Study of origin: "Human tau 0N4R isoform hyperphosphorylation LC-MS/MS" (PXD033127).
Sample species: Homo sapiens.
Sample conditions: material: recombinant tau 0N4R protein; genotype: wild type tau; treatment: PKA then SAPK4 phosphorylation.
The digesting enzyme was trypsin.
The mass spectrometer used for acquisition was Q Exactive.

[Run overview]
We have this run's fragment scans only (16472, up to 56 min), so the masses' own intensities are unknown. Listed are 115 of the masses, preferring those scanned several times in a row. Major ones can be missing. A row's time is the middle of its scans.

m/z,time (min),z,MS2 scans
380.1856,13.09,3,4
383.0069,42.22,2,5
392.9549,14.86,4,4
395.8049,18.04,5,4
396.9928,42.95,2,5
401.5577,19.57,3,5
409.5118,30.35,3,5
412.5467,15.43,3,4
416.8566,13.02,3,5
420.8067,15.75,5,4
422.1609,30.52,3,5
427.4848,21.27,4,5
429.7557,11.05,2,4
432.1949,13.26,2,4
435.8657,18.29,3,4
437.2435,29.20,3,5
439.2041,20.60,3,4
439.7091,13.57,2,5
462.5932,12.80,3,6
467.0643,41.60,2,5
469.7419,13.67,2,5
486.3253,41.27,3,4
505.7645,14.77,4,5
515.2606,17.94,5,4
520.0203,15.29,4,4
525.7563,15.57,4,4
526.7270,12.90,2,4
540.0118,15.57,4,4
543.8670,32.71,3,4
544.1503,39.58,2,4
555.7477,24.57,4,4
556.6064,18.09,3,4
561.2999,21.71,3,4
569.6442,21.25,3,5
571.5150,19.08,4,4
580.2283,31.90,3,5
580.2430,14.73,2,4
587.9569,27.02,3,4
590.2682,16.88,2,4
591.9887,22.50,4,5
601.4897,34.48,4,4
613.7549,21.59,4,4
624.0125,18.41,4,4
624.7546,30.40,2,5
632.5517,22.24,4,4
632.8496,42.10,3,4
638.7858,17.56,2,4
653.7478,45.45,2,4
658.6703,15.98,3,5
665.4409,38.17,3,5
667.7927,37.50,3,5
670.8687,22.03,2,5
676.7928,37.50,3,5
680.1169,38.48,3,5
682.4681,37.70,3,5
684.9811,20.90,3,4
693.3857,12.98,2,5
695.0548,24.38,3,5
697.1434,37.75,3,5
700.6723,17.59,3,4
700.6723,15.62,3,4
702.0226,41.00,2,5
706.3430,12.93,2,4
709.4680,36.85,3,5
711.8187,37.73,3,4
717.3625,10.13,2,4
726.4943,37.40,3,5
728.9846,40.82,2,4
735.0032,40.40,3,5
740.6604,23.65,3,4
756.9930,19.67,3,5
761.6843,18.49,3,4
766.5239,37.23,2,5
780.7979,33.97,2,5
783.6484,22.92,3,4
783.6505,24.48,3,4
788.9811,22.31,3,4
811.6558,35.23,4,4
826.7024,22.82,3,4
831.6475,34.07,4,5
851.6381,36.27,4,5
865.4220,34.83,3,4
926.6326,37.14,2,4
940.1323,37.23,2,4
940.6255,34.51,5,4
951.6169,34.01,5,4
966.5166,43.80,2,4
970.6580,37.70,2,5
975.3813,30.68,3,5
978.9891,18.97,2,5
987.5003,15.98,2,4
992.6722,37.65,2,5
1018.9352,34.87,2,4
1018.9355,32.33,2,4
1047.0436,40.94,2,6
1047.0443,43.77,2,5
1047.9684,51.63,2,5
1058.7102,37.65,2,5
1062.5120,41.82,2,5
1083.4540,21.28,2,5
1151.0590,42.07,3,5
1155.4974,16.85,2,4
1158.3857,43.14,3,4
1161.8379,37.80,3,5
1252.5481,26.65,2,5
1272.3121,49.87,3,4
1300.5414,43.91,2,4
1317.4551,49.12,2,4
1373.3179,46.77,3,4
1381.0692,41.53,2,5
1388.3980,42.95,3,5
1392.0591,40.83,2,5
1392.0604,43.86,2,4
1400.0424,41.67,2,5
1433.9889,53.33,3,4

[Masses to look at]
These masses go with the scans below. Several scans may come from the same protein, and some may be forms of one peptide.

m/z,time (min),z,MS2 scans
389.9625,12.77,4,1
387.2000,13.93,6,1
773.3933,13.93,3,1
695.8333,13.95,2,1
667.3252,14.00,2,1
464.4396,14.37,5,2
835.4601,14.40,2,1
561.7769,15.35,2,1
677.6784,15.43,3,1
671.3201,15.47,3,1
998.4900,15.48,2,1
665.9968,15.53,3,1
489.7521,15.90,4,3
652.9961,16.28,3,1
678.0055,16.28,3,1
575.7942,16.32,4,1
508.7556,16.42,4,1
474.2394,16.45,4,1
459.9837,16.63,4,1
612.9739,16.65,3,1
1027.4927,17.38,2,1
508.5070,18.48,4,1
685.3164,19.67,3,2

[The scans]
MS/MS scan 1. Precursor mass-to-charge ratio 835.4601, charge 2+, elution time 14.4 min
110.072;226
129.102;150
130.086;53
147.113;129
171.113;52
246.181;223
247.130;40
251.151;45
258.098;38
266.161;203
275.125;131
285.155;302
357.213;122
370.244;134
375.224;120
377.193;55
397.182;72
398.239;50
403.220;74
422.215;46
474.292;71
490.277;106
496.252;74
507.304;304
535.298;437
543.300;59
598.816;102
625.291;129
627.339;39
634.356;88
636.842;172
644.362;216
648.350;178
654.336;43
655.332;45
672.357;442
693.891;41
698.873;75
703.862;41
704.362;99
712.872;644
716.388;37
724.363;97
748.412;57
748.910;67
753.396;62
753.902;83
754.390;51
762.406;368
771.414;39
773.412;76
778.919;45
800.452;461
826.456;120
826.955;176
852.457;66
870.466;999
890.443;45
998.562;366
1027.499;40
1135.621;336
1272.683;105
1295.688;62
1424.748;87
ID: LGNIHHKPGGGQVEVK (confidence 99%)
Source protein: Microtubule-associated protein tau (MAPT, P10636)
Peak assignments: imm(H) = 110.072, y1-H2O+ = 129.102, y1-NH3+ = 130.086, y1+ = 147.113, b2+ = 171.113, y2+ = 246.181, internal HH-CO = 247.130, internal IH = 251.151, internal HK = 266.161, internal HH = 275.125, b3+ = 285.155, y3-H2O+ = 357.213, a4+ = 370.244, y3+ = 375.224, internal PGGGQ = 397.182, b4+ = 398.239, internal HHK = 403.220, internal GNIH = 422.215, y4+ = 474.292, internal PGGGQV = 496.252, a5+ = 507.304, b5+ = 535.298, b12++ = 598.816, y12++ = 636.842, a6+ = 644.362, b13++ = 648.350, b6-NH3+ = 655.332, b6+ = 672.357, b14-H2O++ = 703.862, b14-NH3++ = 704.362, b14++ = 712.872, y7+ = 716.388, b15-H2O++ = 753.396, b15-H2O++ iso1 = 753.902, b15++ = 762.406, y8+ = 773.412, y15++ = 778.919, b7+ = 800.452, parent-H2O++ = 826.456, parent-H2O++ iso1 = 826.955, y9-H2O+ = 852.457, y9+ = 870.466, y10+ = 998.562, y11+ = 1135.621, y12+ = 1272.683, b13+ = 1295.688, b14+ = 1424.748

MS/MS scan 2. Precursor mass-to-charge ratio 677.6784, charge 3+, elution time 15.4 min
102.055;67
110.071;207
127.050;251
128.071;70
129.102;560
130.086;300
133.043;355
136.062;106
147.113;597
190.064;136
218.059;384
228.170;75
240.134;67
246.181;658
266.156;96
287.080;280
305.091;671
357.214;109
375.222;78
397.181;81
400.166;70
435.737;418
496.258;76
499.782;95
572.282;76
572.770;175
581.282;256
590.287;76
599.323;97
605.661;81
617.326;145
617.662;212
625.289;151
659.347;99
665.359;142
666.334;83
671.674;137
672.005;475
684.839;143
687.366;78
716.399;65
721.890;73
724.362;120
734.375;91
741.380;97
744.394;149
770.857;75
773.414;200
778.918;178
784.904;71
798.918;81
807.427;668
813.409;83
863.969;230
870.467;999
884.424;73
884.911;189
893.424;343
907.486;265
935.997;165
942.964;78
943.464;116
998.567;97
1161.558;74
ID: C[Carbamidomethyl]GSLGNIHH[Carbamidomethyl]KPGGGQVEVK (confidence 35%) / C[Carbamidomethyl]GSLGNIH[Carbamidomethyl]HKPGGGQVEVK (confidence 35%) / something unlisted (confidence 30%)
Source protein: Microtubule-associated protein tau (MAPT, P10636), if the peptide is right
Peak assignments (best match): imm(E) = 102.055, imm(H) = 110.071, y1-H2O+ = 129.102, y1-NH3+ = 130.086, a1+ = 133.043, y1+ = 147.113, a2+ = 190.064, b2+ = 218.059, y2-H2O+ = 228.170, y2+ = 246.181, b3-H2O+ = 287.080, b3+ = 305.091, y3-H2O+ = 357.214, y3+ = 375.222, internal PGGGQ = 397.181, b4-H2O+ = 400.166, y9++ = 435.737, y10++ = 499.782, b10-H2O++ = 572.282, b10-NH3++ = 572.770, b10++ = 581.282, y12++ = 665.359, parent-H2O+++ = 671.674, parent-NH3+++ = 672.005, y7+ = 716.399, y13++ = 721.890, b15-NH3++ = 770.857, y8+ = 773.414, y14++ = 778.918, y15-NH3++ = 798.918, y15++ = 807.427, y16++ = 863.969, y9+ = 870.467, b17-H2O++ = 884.424, b17-NH3++ = 884.911, b17++ = 893.424, y17++ = 907.486, y18++ = 935.997, b18++ = 942.964, b18++ iso1 = 943.464, y10+ = 998.567, b10+ = 1161.558

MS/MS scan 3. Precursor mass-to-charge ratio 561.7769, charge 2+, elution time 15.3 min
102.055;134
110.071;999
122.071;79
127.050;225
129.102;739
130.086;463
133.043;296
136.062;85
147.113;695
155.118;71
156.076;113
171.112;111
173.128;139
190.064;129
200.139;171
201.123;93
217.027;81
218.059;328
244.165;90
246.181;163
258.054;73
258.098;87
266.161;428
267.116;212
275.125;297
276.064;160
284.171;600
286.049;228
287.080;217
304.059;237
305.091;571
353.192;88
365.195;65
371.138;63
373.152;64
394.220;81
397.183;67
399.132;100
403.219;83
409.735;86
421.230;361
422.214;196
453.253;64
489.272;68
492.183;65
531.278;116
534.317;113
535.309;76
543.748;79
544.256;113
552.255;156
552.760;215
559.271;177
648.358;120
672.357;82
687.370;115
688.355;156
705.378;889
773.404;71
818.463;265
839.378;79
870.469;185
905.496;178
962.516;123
ID: C[Carbamidomethyl]GSLGNIHHK (confidence 99%)
Source protein: Microtubule-associated protein tau (MAPT, P10636)
Peak assignments: imm(H) = 110.071, y1-H2O+ = 129.102, y1-NH3+ = 130.086, a1+ = 133.043, y1+ = 147.113, internal LG = 171.112, internal SL-CO = 173.128, a2+ = 190.064, internal SL = 201.123, b2+ = 218.059, y2-H2O+ = 266.161, internal HH = 275.125, y2+ = 284.171, b3-H2O+ = 287.080, b3+ = 305.091, y6++ = 353.192, internal NIH = 365.195, y3-H2O+ = 403.219, y7++ = 409.735, y3+ = 421.230, internal GNIH = 422.214, y8++ = 453.253, y4+ = 534.317, y5+ = 648.358, y6-NH3+ = 688.355, y6+ = 705.378, y7+ = 818.463, b8+ = 839.378, y8+ = 905.496, y9+ = 962.516

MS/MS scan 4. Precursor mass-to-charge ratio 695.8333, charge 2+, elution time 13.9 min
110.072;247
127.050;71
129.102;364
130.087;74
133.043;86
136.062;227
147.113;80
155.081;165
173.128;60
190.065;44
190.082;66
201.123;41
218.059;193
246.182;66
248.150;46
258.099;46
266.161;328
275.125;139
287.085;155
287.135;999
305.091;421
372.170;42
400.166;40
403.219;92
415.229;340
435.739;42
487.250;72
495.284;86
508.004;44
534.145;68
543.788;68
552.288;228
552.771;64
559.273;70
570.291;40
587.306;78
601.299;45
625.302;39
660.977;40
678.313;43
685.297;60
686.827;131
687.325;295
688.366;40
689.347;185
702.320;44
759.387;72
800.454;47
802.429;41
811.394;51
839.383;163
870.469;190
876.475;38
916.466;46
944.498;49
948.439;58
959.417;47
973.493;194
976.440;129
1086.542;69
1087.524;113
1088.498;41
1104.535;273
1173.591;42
Compared with scan 3, this peptide measures about 268.11 Da heavier. Shared peaks include scan 3's b2+, b3+ and b8+. Moved by the same mass: that scan's y1+ to 415.229 (y5+ here), y2+ to 552.288 (y6+ here), y3+ to 689.347 (y7+ here), y4+ to 802.429 (y8+ here), y5+ to 916.466 (y9+ here).
ID: C[Carbamidomethyl]GSLGNIHHKPGGG (confidence 99%)
Source protein: Microtubule-associated protein tau (MAPT, P10636)
Peak assignments: imm(H) = 110.072, a1+ = 133.043, internal PG = 155.081, internal SL-CO = 173.128, a2+ = 190.065, y3+ = 190.082, internal SL = 201.123, b2+ = 218.059, internal HK = 266.161, internal HH = 275.125, y4+ = 287.135, b3+ = 305.091, b4-H2O+ = 400.166, internal HHK = 403.219, y5+ = 415.229, y10++ = 487.250, y11++ = 543.788, y6+ = 552.288, b10++ = 552.771, y12++ = 587.306, b11++ = 601.299, b7-NH3+ = 685.297, parent-H2O++ = 686.827, parent-NH3++ = 687.325, y7+ = 689.347, b7+ = 702.320, y8+ = 802.429, b8+ = 839.383, y9+ = 916.466, a9+ = 948.439, b9-NH3+ = 959.417, y10+ = 973.493, b9+ = 976.440, b10+ = 1104.535

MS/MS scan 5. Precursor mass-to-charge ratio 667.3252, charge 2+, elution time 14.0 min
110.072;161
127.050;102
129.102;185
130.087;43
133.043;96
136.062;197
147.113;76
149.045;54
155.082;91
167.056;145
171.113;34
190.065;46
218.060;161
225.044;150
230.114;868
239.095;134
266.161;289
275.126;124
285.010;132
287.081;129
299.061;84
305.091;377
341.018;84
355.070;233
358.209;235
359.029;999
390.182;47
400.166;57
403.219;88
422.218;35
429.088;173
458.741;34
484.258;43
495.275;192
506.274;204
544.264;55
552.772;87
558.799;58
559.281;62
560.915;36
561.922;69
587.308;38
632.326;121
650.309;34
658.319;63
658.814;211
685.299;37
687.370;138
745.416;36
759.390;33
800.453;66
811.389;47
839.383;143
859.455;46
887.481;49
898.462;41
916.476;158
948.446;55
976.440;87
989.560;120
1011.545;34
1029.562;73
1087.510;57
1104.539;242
Relative to scan 4, this peptide measures about 57.02 Da lighter. Shared peaks include scan 4's b2+, b3+, b8+, b9+, b10+ and b10++. Shifted by that mass: scan 4's y4+ to 230.114 (y3+ here), y5+ to 358.209 (y4+ here), y7+ to 632.326 (y6+ here), y8+ to 745.416 (y7+ here), y9+ to 859.455 (y8+ here).
ID: C[Carbamidomethyl]GSLGNIHHKPGG (confidence 99%)
Source protein: Microtubule-associated protein tau (MAPT, P10636)
Peak assignments: imm(H) = 110.072, a1+ = 133.043, internal PG = 155.082, internal LG = 171.113, a2+ = 190.065, b2+ = 218.060, y3+ = 230.114, internal HK = 266.161, internal HH = 275.126, b3-H2O+ = 287.081, b3+ = 305.091, y4+ = 358.209, b4-H2O+ = 400.166, internal HHK = 403.219, internal GNIH = 422.218, y9++ = 458.741, b10-NH3++ = 544.264, b10++ = 552.772, y11++ = 558.799, y12++ = 587.308, y6+ = 632.326, parent-H2O++ = 658.319, parent-NH3++ = 658.814, b7-NH3+ = 685.299, y7+ = 745.416, a8+ = 811.389, b8+ = 839.383, y8+ = 859.455, y9+ = 916.476, a9+ = 948.446, b9+ = 976.440, y10+ = 1029.562, b10-NH3+ = 1087.510, b10+ = 1104.539

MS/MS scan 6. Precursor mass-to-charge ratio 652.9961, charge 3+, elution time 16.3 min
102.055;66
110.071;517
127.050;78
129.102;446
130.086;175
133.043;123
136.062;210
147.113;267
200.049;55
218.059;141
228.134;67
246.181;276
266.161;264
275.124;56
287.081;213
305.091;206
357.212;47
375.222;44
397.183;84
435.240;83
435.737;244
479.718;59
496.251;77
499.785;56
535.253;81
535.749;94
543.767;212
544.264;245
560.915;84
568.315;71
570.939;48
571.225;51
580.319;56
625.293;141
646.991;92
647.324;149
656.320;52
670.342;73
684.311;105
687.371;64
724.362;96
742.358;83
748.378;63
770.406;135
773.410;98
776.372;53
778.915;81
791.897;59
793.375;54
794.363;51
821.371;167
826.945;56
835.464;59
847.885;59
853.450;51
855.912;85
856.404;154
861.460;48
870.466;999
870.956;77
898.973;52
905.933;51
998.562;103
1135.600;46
Relative to scan 1, this peptide measures about 287.06 Da heavier. The peaks in common include that scan's y1+, y2+, y3+, y8+, y9+ and y10+. Moved by the same mass, divided by the ion's charge: scan 1's b14++ to 856.404 (b17++ here), b15++ to 905.933 (b18++ here).
ID: C[Carbamidomethyl]GSLGN[Ammonia-loss]IHHKPGGGQVEVK (confidence 65%) / something unlisted (confidence 35%)
Source protein: Microtubule-associated protein tau (MAPT, P10636), if the peptide is right
Peak assignments: imm(E) = 102.055, imm(H) = 110.071, y1-H2O+ = 129.102, y1-NH3+ = 130.086, a1+ = 133.043, y1+ = 147.113, b2-H2O+ = 200.049, b2+ = 218.059, internal QV = 228.134, y2+ = 246.181, internal HK = 266.161, internal HH = 275.124, b3-H2O+ = 287.081, b3+ = 305.091, y3-H2O+ = 357.212, y3+ = 375.222, internal PGGGQ = 397.183, y9++ = 435.737, internal PGGGQV = 496.251, y10++ = 499.785, b10-H2O++ = 535.253, b10-NH3++ = 535.749, b10++ = 544.264, y11++ = 568.315, parent-H2O+++ = 646.991, parent-NH3+++ = 647.324, y15++ = 770.406, y8+ = 773.410, y16++ = 826.945, b17-NH3++ = 847.885, y9-NH3+ = 853.450, b17++ = 856.404, y17-H2O++ = 861.460, y9+ = 870.466, y18++ = 898.973, b18++ = 905.933, y10+ = 998.562

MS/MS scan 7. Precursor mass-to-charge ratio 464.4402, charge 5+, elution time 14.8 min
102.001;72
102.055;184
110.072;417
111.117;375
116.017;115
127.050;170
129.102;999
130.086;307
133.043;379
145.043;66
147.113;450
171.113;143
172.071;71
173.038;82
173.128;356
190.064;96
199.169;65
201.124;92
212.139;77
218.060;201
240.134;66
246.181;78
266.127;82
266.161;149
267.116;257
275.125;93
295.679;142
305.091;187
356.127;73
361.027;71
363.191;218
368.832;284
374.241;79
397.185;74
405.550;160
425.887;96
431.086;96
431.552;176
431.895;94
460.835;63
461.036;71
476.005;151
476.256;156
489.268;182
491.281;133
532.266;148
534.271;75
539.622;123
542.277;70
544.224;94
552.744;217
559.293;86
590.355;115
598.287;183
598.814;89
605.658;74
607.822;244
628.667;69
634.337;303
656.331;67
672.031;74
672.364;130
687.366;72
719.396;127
Compared with scan 3, the neutral mass is about 1195.63 Da heavier. Recurring here: scan 3's b2+, b3+ and y1+.
ID: C[Carbamidomethyl]GSLGNIHHKPGGGQVEVKSEK (confidence 99%)
Source protein: Microtubule-associated protein tau (MAPT, P10636)
Peak assignments: imm(E) = 102.055, imm(H) = 110.072, y1-H2O+ = 129.102, y1-NH3+ = 130.086, a1+ = 133.043, y1+ = 147.113, internal GGG = 172.071, a2+ = 190.064, b2+ = 218.060, y5++ = 295.679, b3+ = 305.091, y3+ = 363.191, internal PGGGQ = 397.185, y12+++ = 405.550, parent-H2O^5 = 460.835, parent-NH3^5 = 461.036, y4+ = 491.281, y15+++ = 539.622, y11++ = 559.293, y5+ = 590.355, y12-H2O++ = 598.814, y12++ = 607.822, y18+++ = 634.337, y19+++ = 672.031, y19+++ iso1 = 672.364, y6+ = 719.396

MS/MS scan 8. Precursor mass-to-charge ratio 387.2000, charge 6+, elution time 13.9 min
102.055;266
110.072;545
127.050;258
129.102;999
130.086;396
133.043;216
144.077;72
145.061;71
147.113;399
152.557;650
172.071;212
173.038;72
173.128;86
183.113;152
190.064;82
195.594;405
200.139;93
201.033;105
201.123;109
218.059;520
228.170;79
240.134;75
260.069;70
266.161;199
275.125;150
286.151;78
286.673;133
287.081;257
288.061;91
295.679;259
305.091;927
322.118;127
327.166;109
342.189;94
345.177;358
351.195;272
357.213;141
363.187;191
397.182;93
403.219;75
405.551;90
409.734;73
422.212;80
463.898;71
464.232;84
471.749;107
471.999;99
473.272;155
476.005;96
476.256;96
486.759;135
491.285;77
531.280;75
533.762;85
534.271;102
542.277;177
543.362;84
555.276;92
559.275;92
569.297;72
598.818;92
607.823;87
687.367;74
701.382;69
Same neutral mass as scan 7, in a different charge state. Shared peaks include scan 7's b2+, b3+, y1+, y3+, y4+, y5++, y12++ and y12+++.
ID: C[Carbamidomethyl]GSLGNIHHKPGGGQVEVKSEK (confidence 90%)
Source protein: Microtubule-associated protein tau (MAPT, P10636)
Peak assignments: imm(E) = 102.055, imm(H) = 110.072, internal GS-H2O = 127.050, y1-H2O+ = 129.102, y1-NH3+ = 130.086, a1+ = 133.043, internal GN-CO = 144.077, internal GS = 145.061, y1+ = 147.113, internal GN = 172.071, internal SL-CO = 173.128, internal SL-H2O = 183.113, a2+ = 190.064, internal SL = 201.123, b2+ = 218.059, internal VK = 228.170, internal HK = 266.161, internal HH = 275.125, y5-H2O++ = 286.673, b3-H2O+ = 287.081, y5++ = 295.679, b3+ = 305.091, y3-H2O+ = 345.177, y6-H2O++ = 351.195, internal EVK = 357.213, y3+ = 363.187, internal PGGGQ = 397.182, internal HHK = 403.219, y12+++ = 405.551, y7++ = 409.734, internal GNIH = 422.212, y4-H2O+ = 473.272, y4+ = 491.285, y12-H2O++ = 598.818, y12++ = 607.823, y6-H2O+ = 701.382

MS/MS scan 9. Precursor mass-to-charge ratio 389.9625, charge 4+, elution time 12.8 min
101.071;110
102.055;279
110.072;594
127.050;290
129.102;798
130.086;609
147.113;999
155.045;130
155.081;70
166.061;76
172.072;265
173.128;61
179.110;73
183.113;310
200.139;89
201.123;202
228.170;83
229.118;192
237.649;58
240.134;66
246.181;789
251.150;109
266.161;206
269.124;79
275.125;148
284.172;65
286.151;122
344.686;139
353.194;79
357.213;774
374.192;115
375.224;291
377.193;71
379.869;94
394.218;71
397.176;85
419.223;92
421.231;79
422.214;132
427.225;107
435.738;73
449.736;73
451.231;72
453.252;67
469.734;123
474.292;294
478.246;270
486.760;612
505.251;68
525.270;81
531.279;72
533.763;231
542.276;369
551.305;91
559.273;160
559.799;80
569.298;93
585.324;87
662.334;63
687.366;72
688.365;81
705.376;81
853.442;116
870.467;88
Compared with scan 1, the neutral mass is about 113.08 Da lighter. Recurring here: scan 1's y1+, y2+, y3+, y4+ and y9+. Moved by the same mass, divided by the ion's charge: scan 1's b3+ to 172.072 (b2+ here), b5+ to 422.214 (b4+ here), b6+ to 559.273 (b5+ here), b7+ to 687.366 (b6+ here), b12++ to 542.276 (b11++ here).
ID: GNIHHKPGGGQVEVK (confidence 99%)
Source protein: Microtubule-associated protein tau (MAPT, P10636)
Peak assignments: imm(Q) = 101.071, imm(E) = 102.055, imm(H) = 110.072, y1-H2O+ = 129.102, y1-NH3+ = 130.086, y1+ = 147.113, b2-NH3+ = 155.045, internal PG = 155.081, b2+ = 172.072, y3-H2O++ = 179.110, internal VE-CO = 201.123, y2-H2O+ = 228.170, internal VE = 229.118, y4++ = 237.649, y2+ = 246.181, internal IH = 251.150, internal HK = 266.161, internal PGGG = 269.124, internal HH = 275.125, y3-H2O+ = 357.213, y3+ = 375.224, a4+ = 394.218, b4+ = 422.214, y9-NH3++ = 427.225, y9++ = 435.738, b9++ = 449.736, b10-NH3++ = 469.734, y4+ = 474.292, b10++ = 478.246, a5+ = 531.279, b11-NH3++ = 533.763, b11++ = 542.276, b5+ = 559.273, y11-NH3++ = 559.799, y5-NH3+ = 585.324, b6+ = 687.366, y9-NH3+ = 853.442, y9+ = 870.467

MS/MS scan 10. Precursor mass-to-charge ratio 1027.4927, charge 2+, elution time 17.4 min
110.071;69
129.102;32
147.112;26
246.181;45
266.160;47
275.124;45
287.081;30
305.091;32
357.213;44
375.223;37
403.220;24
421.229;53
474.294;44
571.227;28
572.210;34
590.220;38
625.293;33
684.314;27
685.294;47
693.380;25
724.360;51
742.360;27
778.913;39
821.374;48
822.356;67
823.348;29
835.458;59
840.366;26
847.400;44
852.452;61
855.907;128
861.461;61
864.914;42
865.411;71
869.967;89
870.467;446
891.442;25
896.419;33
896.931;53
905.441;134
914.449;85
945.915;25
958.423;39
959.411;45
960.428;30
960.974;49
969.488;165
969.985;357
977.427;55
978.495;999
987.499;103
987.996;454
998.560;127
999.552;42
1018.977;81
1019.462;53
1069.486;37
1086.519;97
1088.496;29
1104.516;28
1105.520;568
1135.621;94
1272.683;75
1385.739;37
Against scan 1, this peptide measures about 384.07 Da heavier. Shared peaks include scan 1's y2+, y3+, y4+, y9+, y10+, y11+, y12+ and y15++. Shifted by that mass, divided by the ion's charge: scan 1's b13++ to 840.366 (b16++ here).
ID: C[Carbamidomethyl]GS[Phospho]LGNIHHKPGGGQVEVK (confidence 90%)
Source protein: Microtubule-associated protein tau (MAPT, P10636)
Peak assignments: imm(H) = 110.071, y1-H2O+ = 129.102, y1+ = 147.112, y2+ = 246.181, internal HK = 266.160, internal HH = 275.124, b3-H3PO4+ = 287.081, y3-H2O+ = 357.213, y3+ = 375.223, internal HHK = 403.220, y4+ = 474.294, b6-H3PO4+ = 571.227, b7-H3PO4+ = 684.314, y13++ = 693.380, y15++ = 778.913, b8-H3PO4+ = 821.374, y16++ = 835.458, b16++ = 840.366, y9-H2O+ = 852.452, b17-H3PO4++ = 855.907, y17-H3PO4++ = 869.967, y9+ = 870.467, b18-H3PO4++ = 905.441, b18-NH3++ = 945.915, b9-H3PO4+ = 958.423, parent-H3PO4++ = 978.495, y10+ = 998.560, parent-NH3++ = 1018.977, b10-H3PO4+ = 1086.519, y11+ = 1135.621, y12+ = 1272.683

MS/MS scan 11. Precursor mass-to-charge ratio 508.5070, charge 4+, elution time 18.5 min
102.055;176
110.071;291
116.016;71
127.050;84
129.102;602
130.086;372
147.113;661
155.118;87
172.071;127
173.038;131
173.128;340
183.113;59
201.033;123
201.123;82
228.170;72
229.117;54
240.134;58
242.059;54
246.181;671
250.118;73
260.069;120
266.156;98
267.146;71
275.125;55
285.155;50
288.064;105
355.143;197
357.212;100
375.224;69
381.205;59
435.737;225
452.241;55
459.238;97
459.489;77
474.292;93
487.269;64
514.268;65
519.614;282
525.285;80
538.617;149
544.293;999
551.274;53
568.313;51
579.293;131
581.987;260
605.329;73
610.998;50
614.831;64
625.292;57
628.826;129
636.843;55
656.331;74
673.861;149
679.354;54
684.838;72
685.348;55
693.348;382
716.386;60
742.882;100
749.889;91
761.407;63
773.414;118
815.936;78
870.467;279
ID: C[Carbamidomethyl]GSLGNIH[Carbamidomethyl]HKPGGGQVEVK (confidence 15%) / [Carbamidomethyl]-C[Carbamidomethyl]GSLGNIHHKPGGGQVEVK (confidence 15%) / something unlisted (confidence 70%)
Source protein: Microtubule-associated protein tau (MAPT, P10636), if the peptide is right
Peak assignments (best match): imm(E) = 102.055, imm(H) = 110.071, y1-H2O+ = 129.102, y1-NH3+ = 130.086, y1+ = 147.113, internal GGG = 172.071, y2-H2O+ = 228.170, y2+ = 246.181, internal LGN = 285.155, y3-H2O+ = 357.212, y3+ = 375.224, y9++ = 435.737, y4+ = 474.292, y14+++ = 519.614, y15+++ = 538.617, y11++ = 568.313, y17+++ = 605.329, y7+ = 716.386, y8+ = 773.414, y9+ = 870.467

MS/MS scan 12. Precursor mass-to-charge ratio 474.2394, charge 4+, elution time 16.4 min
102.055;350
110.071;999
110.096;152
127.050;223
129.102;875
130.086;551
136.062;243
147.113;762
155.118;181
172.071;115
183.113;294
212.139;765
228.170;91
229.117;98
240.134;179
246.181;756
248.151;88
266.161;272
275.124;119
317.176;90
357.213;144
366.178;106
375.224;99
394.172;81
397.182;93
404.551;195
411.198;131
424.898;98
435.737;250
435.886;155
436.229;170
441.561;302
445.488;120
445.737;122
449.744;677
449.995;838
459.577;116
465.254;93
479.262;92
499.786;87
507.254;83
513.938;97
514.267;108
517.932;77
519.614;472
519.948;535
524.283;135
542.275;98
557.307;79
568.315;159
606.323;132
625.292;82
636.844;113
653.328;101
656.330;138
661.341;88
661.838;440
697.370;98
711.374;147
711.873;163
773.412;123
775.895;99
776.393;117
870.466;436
Relative to scan 10, the neutral mass is about 160.04 Da lighter. Recurring here: scan 10's y1+, y2+, y3+ and y9+.
ID: GS[Phospho]LGNIHHKPGGGQVEVK (confidence 99%)
Source protein: Microtubule-associated protein tau (MAPT, P10636)
Peak assignments: imm(E) = 102.055, imm(H) = 110.071, b2-H3PO4+ = 127.050, y1-H2O+ = 129.102, y1-NH3+ = 130.086, y1+ = 147.113, internal GN = 172.071, y2-H2O+ = 228.170, internal VE = 229.117, b3-H3PO4+ = 240.134, y2+ = 246.181, internal HK = 266.161, internal HH = 275.124, y3-H2O+ = 357.213, y3+ = 375.224, internal PGGGQ = 397.182, b5-H3PO4+ = 411.198, y12+++ = 424.898, y9++ = 435.737, parent-H3PO4++++ = 449.744, parent-H3PO4++++ iso1 = 449.995, y10++ = 499.786, y15+++ = 519.614, y15+++ iso1 = 519.948, b6-H3PO4+ = 524.283, y16+++ = 557.307, y11++ = 568.315, y12++ = 636.844, b7-H3PO4+ = 661.341, b14-H3PO4++ = 661.838, b15-H3PO4++ = 711.374, b15-H3PO4++ iso1 = 711.873, y8+ = 773.412, b16-H3PO4++ = 775.895, b16-H3PO4++ iso1 = 776.393, y9+ = 870.466

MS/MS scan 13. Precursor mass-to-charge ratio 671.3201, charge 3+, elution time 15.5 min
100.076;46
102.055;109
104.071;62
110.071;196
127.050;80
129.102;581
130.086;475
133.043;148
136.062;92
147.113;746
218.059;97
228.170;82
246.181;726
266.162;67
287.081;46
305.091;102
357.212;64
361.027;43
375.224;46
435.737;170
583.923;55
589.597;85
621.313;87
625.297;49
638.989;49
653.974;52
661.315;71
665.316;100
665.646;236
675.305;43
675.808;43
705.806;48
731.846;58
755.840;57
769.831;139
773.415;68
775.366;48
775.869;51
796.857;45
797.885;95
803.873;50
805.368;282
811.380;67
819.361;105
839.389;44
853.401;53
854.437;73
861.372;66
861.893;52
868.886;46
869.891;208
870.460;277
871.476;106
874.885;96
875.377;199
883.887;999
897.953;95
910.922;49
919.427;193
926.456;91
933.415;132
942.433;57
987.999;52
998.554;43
ID: unknown

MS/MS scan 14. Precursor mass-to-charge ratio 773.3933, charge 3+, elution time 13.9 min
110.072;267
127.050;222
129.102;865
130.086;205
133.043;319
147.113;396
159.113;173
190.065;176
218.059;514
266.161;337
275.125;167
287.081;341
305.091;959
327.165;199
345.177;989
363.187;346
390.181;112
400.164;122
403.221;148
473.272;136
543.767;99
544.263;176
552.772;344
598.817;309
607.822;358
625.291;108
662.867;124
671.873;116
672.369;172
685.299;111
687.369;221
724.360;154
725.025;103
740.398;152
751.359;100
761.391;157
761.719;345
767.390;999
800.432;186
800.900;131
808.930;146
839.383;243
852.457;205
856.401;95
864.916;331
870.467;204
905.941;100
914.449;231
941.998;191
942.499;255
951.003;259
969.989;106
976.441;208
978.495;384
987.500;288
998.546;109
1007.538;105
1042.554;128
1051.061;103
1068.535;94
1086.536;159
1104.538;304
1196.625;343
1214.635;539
Same neutral mass as scan 8, in a different charge state and at about the same time. The peaks in common include scan 8's b2+, b3+, y1+, y3+ and y12++.
ID: C[Carbamidomethyl]GSLGNIHHKPGGGQVEVKSEK (confidence 99%)
Source protein: Microtubule-associated protein tau (MAPT, P10636)
Peak assignments: imm(H) = 110.072, y1-H2O+ = 129.102, y1-NH3+ = 130.086, a1+ = 133.043, y1+ = 147.113, a2+ = 190.065, b2+ = 218.059, internal HK = 266.161, internal HH = 275.125, b3-H2O+ = 287.081, b3+ = 305.091, y3-H2O+ = 345.177, y3+ = 363.187, b4-H2O+ = 400.164, internal HHK = 403.221, y4-H2O+ = 473.272, b10-H2O++ = 543.767, b10-NH3++ = 544.263, b10++ = 552.772, y12-H2O++ = 598.817, y12++ = 607.822, y13-H2O++ = 662.867, y13++ = 671.873, y13++ iso1 = 672.369, b7-NH3+ = 685.299, y14++ = 740.398, parent-H2O+++ = 767.390, y15++ = 808.930, b8+ = 839.383, b17-NH3++ = 856.401, b17++ = 864.916, b18-NH3++ = 905.941, b18++ = 914.449, y18-H2O++ = 941.998, y18-H2O++ iso1 = 942.499, y18++ = 951.003, b19-NH3++ = 969.989, b9+ = 976.441, b19++ = 978.495, y19-H2O++ = 998.546, y19++ = 1007.538, y10-H2O+ = 1042.554, y20++ = 1051.061, b21++ = 1086.536, b10+ = 1104.538, y12-H2O+ = 1196.625, y12+ = 1214.635

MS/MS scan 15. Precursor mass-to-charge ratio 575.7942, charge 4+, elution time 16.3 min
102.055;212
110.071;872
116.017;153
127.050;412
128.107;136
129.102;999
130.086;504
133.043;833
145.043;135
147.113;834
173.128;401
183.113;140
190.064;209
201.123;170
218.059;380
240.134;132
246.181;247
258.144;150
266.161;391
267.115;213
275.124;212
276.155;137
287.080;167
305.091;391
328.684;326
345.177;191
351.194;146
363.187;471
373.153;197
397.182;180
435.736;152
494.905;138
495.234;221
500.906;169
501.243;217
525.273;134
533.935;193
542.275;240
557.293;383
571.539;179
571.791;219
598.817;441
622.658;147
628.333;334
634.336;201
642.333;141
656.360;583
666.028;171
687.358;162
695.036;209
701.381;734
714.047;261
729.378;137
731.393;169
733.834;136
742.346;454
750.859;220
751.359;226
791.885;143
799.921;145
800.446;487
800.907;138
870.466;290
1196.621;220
Against scan 8, the neutral mass is about 18.01 Da lighter. Shared peaks include that scan's b2+, b3+, y1+ and y3+. Moved by the same mass, divided by the ion's charge: that scan's y12++ to 598.817.
ID: C[Carbamidomethyl]GSLGNIHHKPGGGQVE[Dehydrated]VKSEK (confidence 50%) / C[Carbamidomethyl]GSLGNIHHKPGGGQVEVKS[Dehydrated]EK (confidence 20%) / C[Carbamidomethyl]GSLGNIHHKPGGGQVEVKSE[Dehydrated]K (confidence 15%)
Source protein: Microtubule-associated protein tau (MAPT, P10636)
Peak assignments (best match): imm(E) = 102.055, imm(H) = 110.071, y1-H2O+ = 129.102, y1-NH3+ = 130.086, a1+ = 133.043, y1+ = 147.113, internal SL-CO = 173.128, internal SL-H2O = 183.113, a2+ = 190.064, internal SL = 201.123, b2+ = 218.059, y2-H2O+ = 258.144, internal HK = 266.161, internal HH = 275.124, y2+ = 276.155, b3-H2O+ = 287.080, b3+ = 305.091, y3-H2O+ = 345.177, y6++ = 351.194, y3+ = 363.187, internal PGGGQ = 397.182, b15+++ = 500.906, b15+++ iso1 = 501.243, b16+++ = 533.935, parent-NH3++++ = 571.539, parent-NH3++++ iso1 = 571.791, y12++ = 598.817, y18+++ = 628.333, y19+++ = 666.028, y20+++ = 695.036, y6+ = 701.381, y21+++ = 714.047, y14++ = 731.393, b15-NH3++ = 742.346, b15++ = 750.859, b15++ iso1 = 751.359, b16-NH3++ = 791.885, y15++ = 799.921, y7+ = 800.446, y12+ = 1196.621

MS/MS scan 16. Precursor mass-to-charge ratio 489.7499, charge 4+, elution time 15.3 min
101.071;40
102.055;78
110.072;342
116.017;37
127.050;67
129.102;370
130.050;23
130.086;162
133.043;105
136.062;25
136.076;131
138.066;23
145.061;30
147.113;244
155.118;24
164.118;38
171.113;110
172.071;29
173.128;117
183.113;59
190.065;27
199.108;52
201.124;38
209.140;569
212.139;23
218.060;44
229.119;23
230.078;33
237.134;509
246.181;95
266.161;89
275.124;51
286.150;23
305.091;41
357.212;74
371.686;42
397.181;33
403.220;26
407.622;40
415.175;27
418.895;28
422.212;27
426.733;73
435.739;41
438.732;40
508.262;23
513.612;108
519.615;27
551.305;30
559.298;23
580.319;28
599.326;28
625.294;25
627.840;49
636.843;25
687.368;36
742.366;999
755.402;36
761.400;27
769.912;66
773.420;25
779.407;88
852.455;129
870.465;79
ID: unassigned

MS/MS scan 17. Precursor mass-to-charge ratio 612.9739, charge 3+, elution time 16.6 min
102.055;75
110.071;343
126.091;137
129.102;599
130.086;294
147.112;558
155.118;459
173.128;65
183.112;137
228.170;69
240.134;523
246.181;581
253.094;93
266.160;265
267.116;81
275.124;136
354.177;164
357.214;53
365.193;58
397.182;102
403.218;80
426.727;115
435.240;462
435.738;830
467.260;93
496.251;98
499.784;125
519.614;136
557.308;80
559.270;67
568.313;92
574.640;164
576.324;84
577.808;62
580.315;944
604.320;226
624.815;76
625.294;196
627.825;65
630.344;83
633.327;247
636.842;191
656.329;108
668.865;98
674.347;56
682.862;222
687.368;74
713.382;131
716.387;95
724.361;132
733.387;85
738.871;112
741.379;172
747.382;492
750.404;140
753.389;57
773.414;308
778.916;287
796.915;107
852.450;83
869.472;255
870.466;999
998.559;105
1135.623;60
Compared with scan 12, this peptide measures about 57.03 Da lighter. The peaks in common include that scan's y8+, y9+, y9++, y10++, y11++, y12++, y15+++ and y16+++.
ID: S[Phospho]LGNIHHKPGGGQVEVK (confidence 99%)
Source protein: Microtubule-associated protein tau (MAPT, P10636)
Peak assignments: imm(E) = 102.055, imm(H) = 110.071, y1-H2O+ = 129.102, y1-NH3+ = 130.086, y1+ = 147.112, b2-H3PO4+ = 183.112, y2-H2O+ = 228.170, b3-H3PO4+ = 240.134, y2+ = 246.181, a2+ = 253.094, internal HK = 266.160, internal HH = 275.124, b4-H3PO4+ = 354.177, y3-H2O+ = 357.214, internal NIH = 365.193, internal PGGGQ = 397.182, internal HHK = 403.218, y9-H2O++ = 426.727, b8-H3PO4++ = 435.240, y9++ = 435.738, b5-H3PO4+ = 467.260, internal PGGGQV = 496.251, y10++ = 499.784, y15+++ = 519.614, y16+++ = 557.308, y11++ = 568.313, parent-H3PO4+++ = 580.315, b6-H3PO4+ = 604.320, b13-H3PO4++ = 633.327, y12++ = 636.842, b14-H3PO4++ = 682.862, y7+ = 716.387, b7-H3PO4+ = 741.379, b15-H3PO4++ = 747.382, y14++ = 750.404, y8+ = 773.414, y15++ = 778.916, b16-H3PO4++ = 796.915, y9-H2O+ = 852.450, b8-H3PO4+ = 869.472, y9+ = 870.466, y10+ = 998.559, y11+ = 1135.623

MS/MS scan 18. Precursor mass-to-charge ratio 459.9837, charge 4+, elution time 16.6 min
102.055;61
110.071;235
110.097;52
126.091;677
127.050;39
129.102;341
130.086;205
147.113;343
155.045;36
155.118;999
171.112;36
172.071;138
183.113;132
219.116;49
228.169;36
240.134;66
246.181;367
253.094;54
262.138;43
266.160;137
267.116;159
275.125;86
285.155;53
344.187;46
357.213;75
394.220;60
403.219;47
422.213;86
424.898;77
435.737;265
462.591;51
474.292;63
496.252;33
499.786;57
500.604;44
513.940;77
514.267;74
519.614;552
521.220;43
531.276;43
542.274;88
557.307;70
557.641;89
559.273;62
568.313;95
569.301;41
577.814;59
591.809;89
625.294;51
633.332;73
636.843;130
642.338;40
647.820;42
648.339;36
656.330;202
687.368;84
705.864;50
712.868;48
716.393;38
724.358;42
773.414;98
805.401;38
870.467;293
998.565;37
Same neutral mass as scan 17, in a different charge state and at about the same time. The peaks in common include that scan's y9+, y9++, y10+, y10++, y11++, y12++, y15+++ and y16+++.
ID: S[Phospho]LGNIHHKPGGGQVEVK (confidence 99%)
Source protein: Microtubule-associated protein tau (MAPT, P10636)
Peak assignments: imm(E) = 102.055, imm(H) = 110.071, y1-H2O+ = 129.102, y1-NH3+ = 130.086, y1+ = 147.113, internal LG = 171.112, internal GN = 172.071, b2-H3PO4+ = 183.113, y2-H2O+ = 228.169, b3-H3PO4+ = 240.134, y2+ = 246.181, a2+ = 253.094, internal HK = 266.160, internal HH = 275.125, internal LGN = 285.155, y3-H2O+ = 357.213, internal HHK = 403.219, internal GNIH = 422.213, y12+++ = 424.898, y9++ = 435.737, y13+++ = 462.591, y4+ = 474.292, internal PGGGQV = 496.252, y10++ = 499.786, y14+++ = 500.604, y15+++ = 519.614, y16+++ = 557.307, y16+++ iso1 = 557.641, y11++ = 568.313, b12-H3PO4++ = 569.301, b13-H3PO4++ = 633.332, y12++ = 636.843, y7+ = 716.393, y8+ = 773.414, y9+ = 870.467, y10+ = 998.565

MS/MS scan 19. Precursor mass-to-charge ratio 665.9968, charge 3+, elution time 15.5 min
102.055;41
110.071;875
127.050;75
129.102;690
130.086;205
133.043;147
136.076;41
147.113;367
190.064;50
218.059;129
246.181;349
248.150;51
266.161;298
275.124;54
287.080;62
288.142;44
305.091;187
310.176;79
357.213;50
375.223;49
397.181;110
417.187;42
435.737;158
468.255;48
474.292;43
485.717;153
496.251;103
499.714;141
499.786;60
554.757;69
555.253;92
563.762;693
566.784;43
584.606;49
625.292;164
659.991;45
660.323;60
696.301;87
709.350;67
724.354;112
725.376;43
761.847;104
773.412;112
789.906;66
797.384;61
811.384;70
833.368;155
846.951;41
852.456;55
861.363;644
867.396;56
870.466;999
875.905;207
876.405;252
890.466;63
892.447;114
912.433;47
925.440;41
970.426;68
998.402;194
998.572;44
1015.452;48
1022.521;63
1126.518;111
ID: not identified

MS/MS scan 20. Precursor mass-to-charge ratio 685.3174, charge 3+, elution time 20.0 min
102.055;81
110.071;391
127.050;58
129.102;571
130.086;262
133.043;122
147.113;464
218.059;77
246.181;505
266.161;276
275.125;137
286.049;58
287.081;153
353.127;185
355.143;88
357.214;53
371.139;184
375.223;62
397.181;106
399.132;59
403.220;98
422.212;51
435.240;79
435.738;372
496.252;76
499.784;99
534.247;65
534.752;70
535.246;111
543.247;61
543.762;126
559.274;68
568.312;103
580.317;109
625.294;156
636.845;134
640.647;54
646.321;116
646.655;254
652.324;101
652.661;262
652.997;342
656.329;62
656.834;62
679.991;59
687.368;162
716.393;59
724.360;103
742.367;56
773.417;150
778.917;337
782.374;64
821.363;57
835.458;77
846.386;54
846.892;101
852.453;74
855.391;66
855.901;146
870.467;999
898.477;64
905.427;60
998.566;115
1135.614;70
The same neutral mass as scan 10, in a different charge state, but 3 min later. Recurring here: scan 10's y1+, y2+, y3+, y9+, y10+, y11+, y15++ and y16++.
ID: C[Carbamidomethyl]GS[Phospho]LGNIHHKPGGGQVEVK (confidence 90%)
Source protein: Microtubule-associated protein tau (MAPT, P10636)
Peak assignments: imm(E) = 102.055, imm(H) = 110.071, y1-H2O+ = 129.102, y1-NH3+ = 130.086, a1+ = 133.043, y1+ = 147.113, b2+ = 218.059, y2+ = 246.181, internal HK = 266.161, internal HH = 275.125, b3-H3PO4+ = 287.081, y3-H2O+ = 357.214, y3+ = 375.223, internal PGGGQ = 397.181, internal HHK = 403.220, internal GNIH = 422.212, y9++ = 435.738, internal PGGGQV = 496.252, y10++ = 499.784, b10-H3PO4++ = 543.762, y11++ = 568.312, y12++ = 636.845, parent-H3PO4+++ = 652.661, parent-H3PO4+++ iso1 = 652.997, y7+ = 716.393, y8+ = 773.417, y15++ = 778.917, b8-H3PO4+ = 821.363, y16++ = 835.458, y9-H2O+ = 852.453, b17-H3PO4++ = 855.901, y9+ = 870.467, y18-H3PO4++ = 898.477, y10+ = 998.566, y11+ = 1135.614

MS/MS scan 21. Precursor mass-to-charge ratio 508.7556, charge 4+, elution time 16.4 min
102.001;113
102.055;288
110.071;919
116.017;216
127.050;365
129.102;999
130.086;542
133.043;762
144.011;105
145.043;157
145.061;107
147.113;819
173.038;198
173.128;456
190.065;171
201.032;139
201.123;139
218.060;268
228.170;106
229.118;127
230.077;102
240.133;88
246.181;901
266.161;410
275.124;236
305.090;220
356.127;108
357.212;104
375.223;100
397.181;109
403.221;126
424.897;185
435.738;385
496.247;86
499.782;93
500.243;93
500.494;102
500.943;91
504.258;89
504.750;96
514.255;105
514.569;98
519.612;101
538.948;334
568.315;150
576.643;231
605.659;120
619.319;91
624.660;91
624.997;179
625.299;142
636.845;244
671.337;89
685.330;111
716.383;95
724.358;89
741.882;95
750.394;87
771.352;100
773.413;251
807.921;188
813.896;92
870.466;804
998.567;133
ID: unknown

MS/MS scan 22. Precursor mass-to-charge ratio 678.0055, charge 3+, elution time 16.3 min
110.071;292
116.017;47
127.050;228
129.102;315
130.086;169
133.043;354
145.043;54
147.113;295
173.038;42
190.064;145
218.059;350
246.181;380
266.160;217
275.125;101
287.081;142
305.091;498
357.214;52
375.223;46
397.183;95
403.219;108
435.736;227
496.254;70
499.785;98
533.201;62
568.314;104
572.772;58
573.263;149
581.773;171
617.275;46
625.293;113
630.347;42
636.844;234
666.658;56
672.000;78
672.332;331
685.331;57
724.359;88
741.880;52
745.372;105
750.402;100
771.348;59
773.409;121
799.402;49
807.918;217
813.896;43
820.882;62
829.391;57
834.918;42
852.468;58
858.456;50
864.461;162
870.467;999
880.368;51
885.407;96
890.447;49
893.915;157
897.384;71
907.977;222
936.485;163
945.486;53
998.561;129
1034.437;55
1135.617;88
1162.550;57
ID: unidentified

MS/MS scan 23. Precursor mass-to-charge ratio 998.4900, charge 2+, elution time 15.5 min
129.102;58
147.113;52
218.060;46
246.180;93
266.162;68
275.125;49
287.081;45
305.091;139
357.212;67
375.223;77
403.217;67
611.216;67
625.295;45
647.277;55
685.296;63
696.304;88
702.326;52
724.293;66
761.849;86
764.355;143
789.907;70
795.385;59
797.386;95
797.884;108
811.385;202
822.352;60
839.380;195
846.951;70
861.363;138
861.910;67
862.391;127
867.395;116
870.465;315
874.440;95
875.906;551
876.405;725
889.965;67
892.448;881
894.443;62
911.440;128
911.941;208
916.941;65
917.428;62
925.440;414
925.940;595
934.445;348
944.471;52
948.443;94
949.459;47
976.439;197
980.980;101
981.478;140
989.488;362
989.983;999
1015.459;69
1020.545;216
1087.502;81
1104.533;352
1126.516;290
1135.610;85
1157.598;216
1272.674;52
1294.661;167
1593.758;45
ID: not identified

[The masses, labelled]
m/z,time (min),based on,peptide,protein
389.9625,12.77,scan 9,GNIHHKPGGGQVEVK,MAPT
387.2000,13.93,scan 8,C[Carbamidomethyl]GSLGNIHHKPGGGQVEVKSEK,MAPT
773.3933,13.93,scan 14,C[Carbamidomethyl]GSLGNIHHKPGGGQVEVKSEK,MAPT
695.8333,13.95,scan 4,C[Carbamidomethyl]GSLGNIHHKPGGG,MAPT
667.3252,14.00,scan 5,C[Carbamidomethyl]GSLGNIHHKPGG,MAPT
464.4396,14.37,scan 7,C[Carbamidomethyl]GSLGNIHHKPGGGQVEVKSEK,MAPT
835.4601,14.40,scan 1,LGNIHHKPGGGQVEVK,MAPT
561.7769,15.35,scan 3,C[Carbamidomethyl]GSLGNIHHK,MAPT
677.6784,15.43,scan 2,C[Carbamidomethyl]GSLGNIHH[Carbamidomethyl]KPGGGQVEVK (only a guess),"MAPT, if the peptide is right"
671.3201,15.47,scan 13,no label,-
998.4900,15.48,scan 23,no label,-
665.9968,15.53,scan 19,no label,-
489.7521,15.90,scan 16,no label,-
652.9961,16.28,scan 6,C[Carbamidomethyl]GSLGN[Ammonia-loss]IHHKPGGGQVEVK (uncertain),"MAPT, if the peptide is right"
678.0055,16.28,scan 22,no label,-
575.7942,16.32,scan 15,C[Carbamidomethyl]GSLGNIHHKPGGGQVE[Dehydrated]VKSEK (site uncertain),MAPT
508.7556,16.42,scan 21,no label,-
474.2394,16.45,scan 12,GS[Phospho]LGNIHHKPGGGQVEVK,MAPT
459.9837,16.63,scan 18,S[Phospho]LGNIHHKPGGGQVEVK,MAPT
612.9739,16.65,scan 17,S[Phospho]LGNIHHKPGGGQVEVK,MAPT
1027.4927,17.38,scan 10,C[Carbamidomethyl]GS[Phospho]LGNIHHKPGGGQVEVK,MAPT
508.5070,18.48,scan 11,C[Carbamidomethyl]GSLGNIH[Carbamidomethyl]HKPGGGQVEVK (only a guess),"MAPT, if the peptide is right"
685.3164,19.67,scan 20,C[Carbamidomethyl]GS[Phospho]LGNIHHKPGGGQVEVK,MAPT

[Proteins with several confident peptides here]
- Scans 1, 3, 4, 5, 7, 8, 9, 10, 12, 14, 15, 17, 18 and 20: 9 peptides of Microtubule-associated protein tau (MAPT, P10636). These scans cover residues 639-660 of its 758 residues. Scans 2, 6 and 11 may belong here too.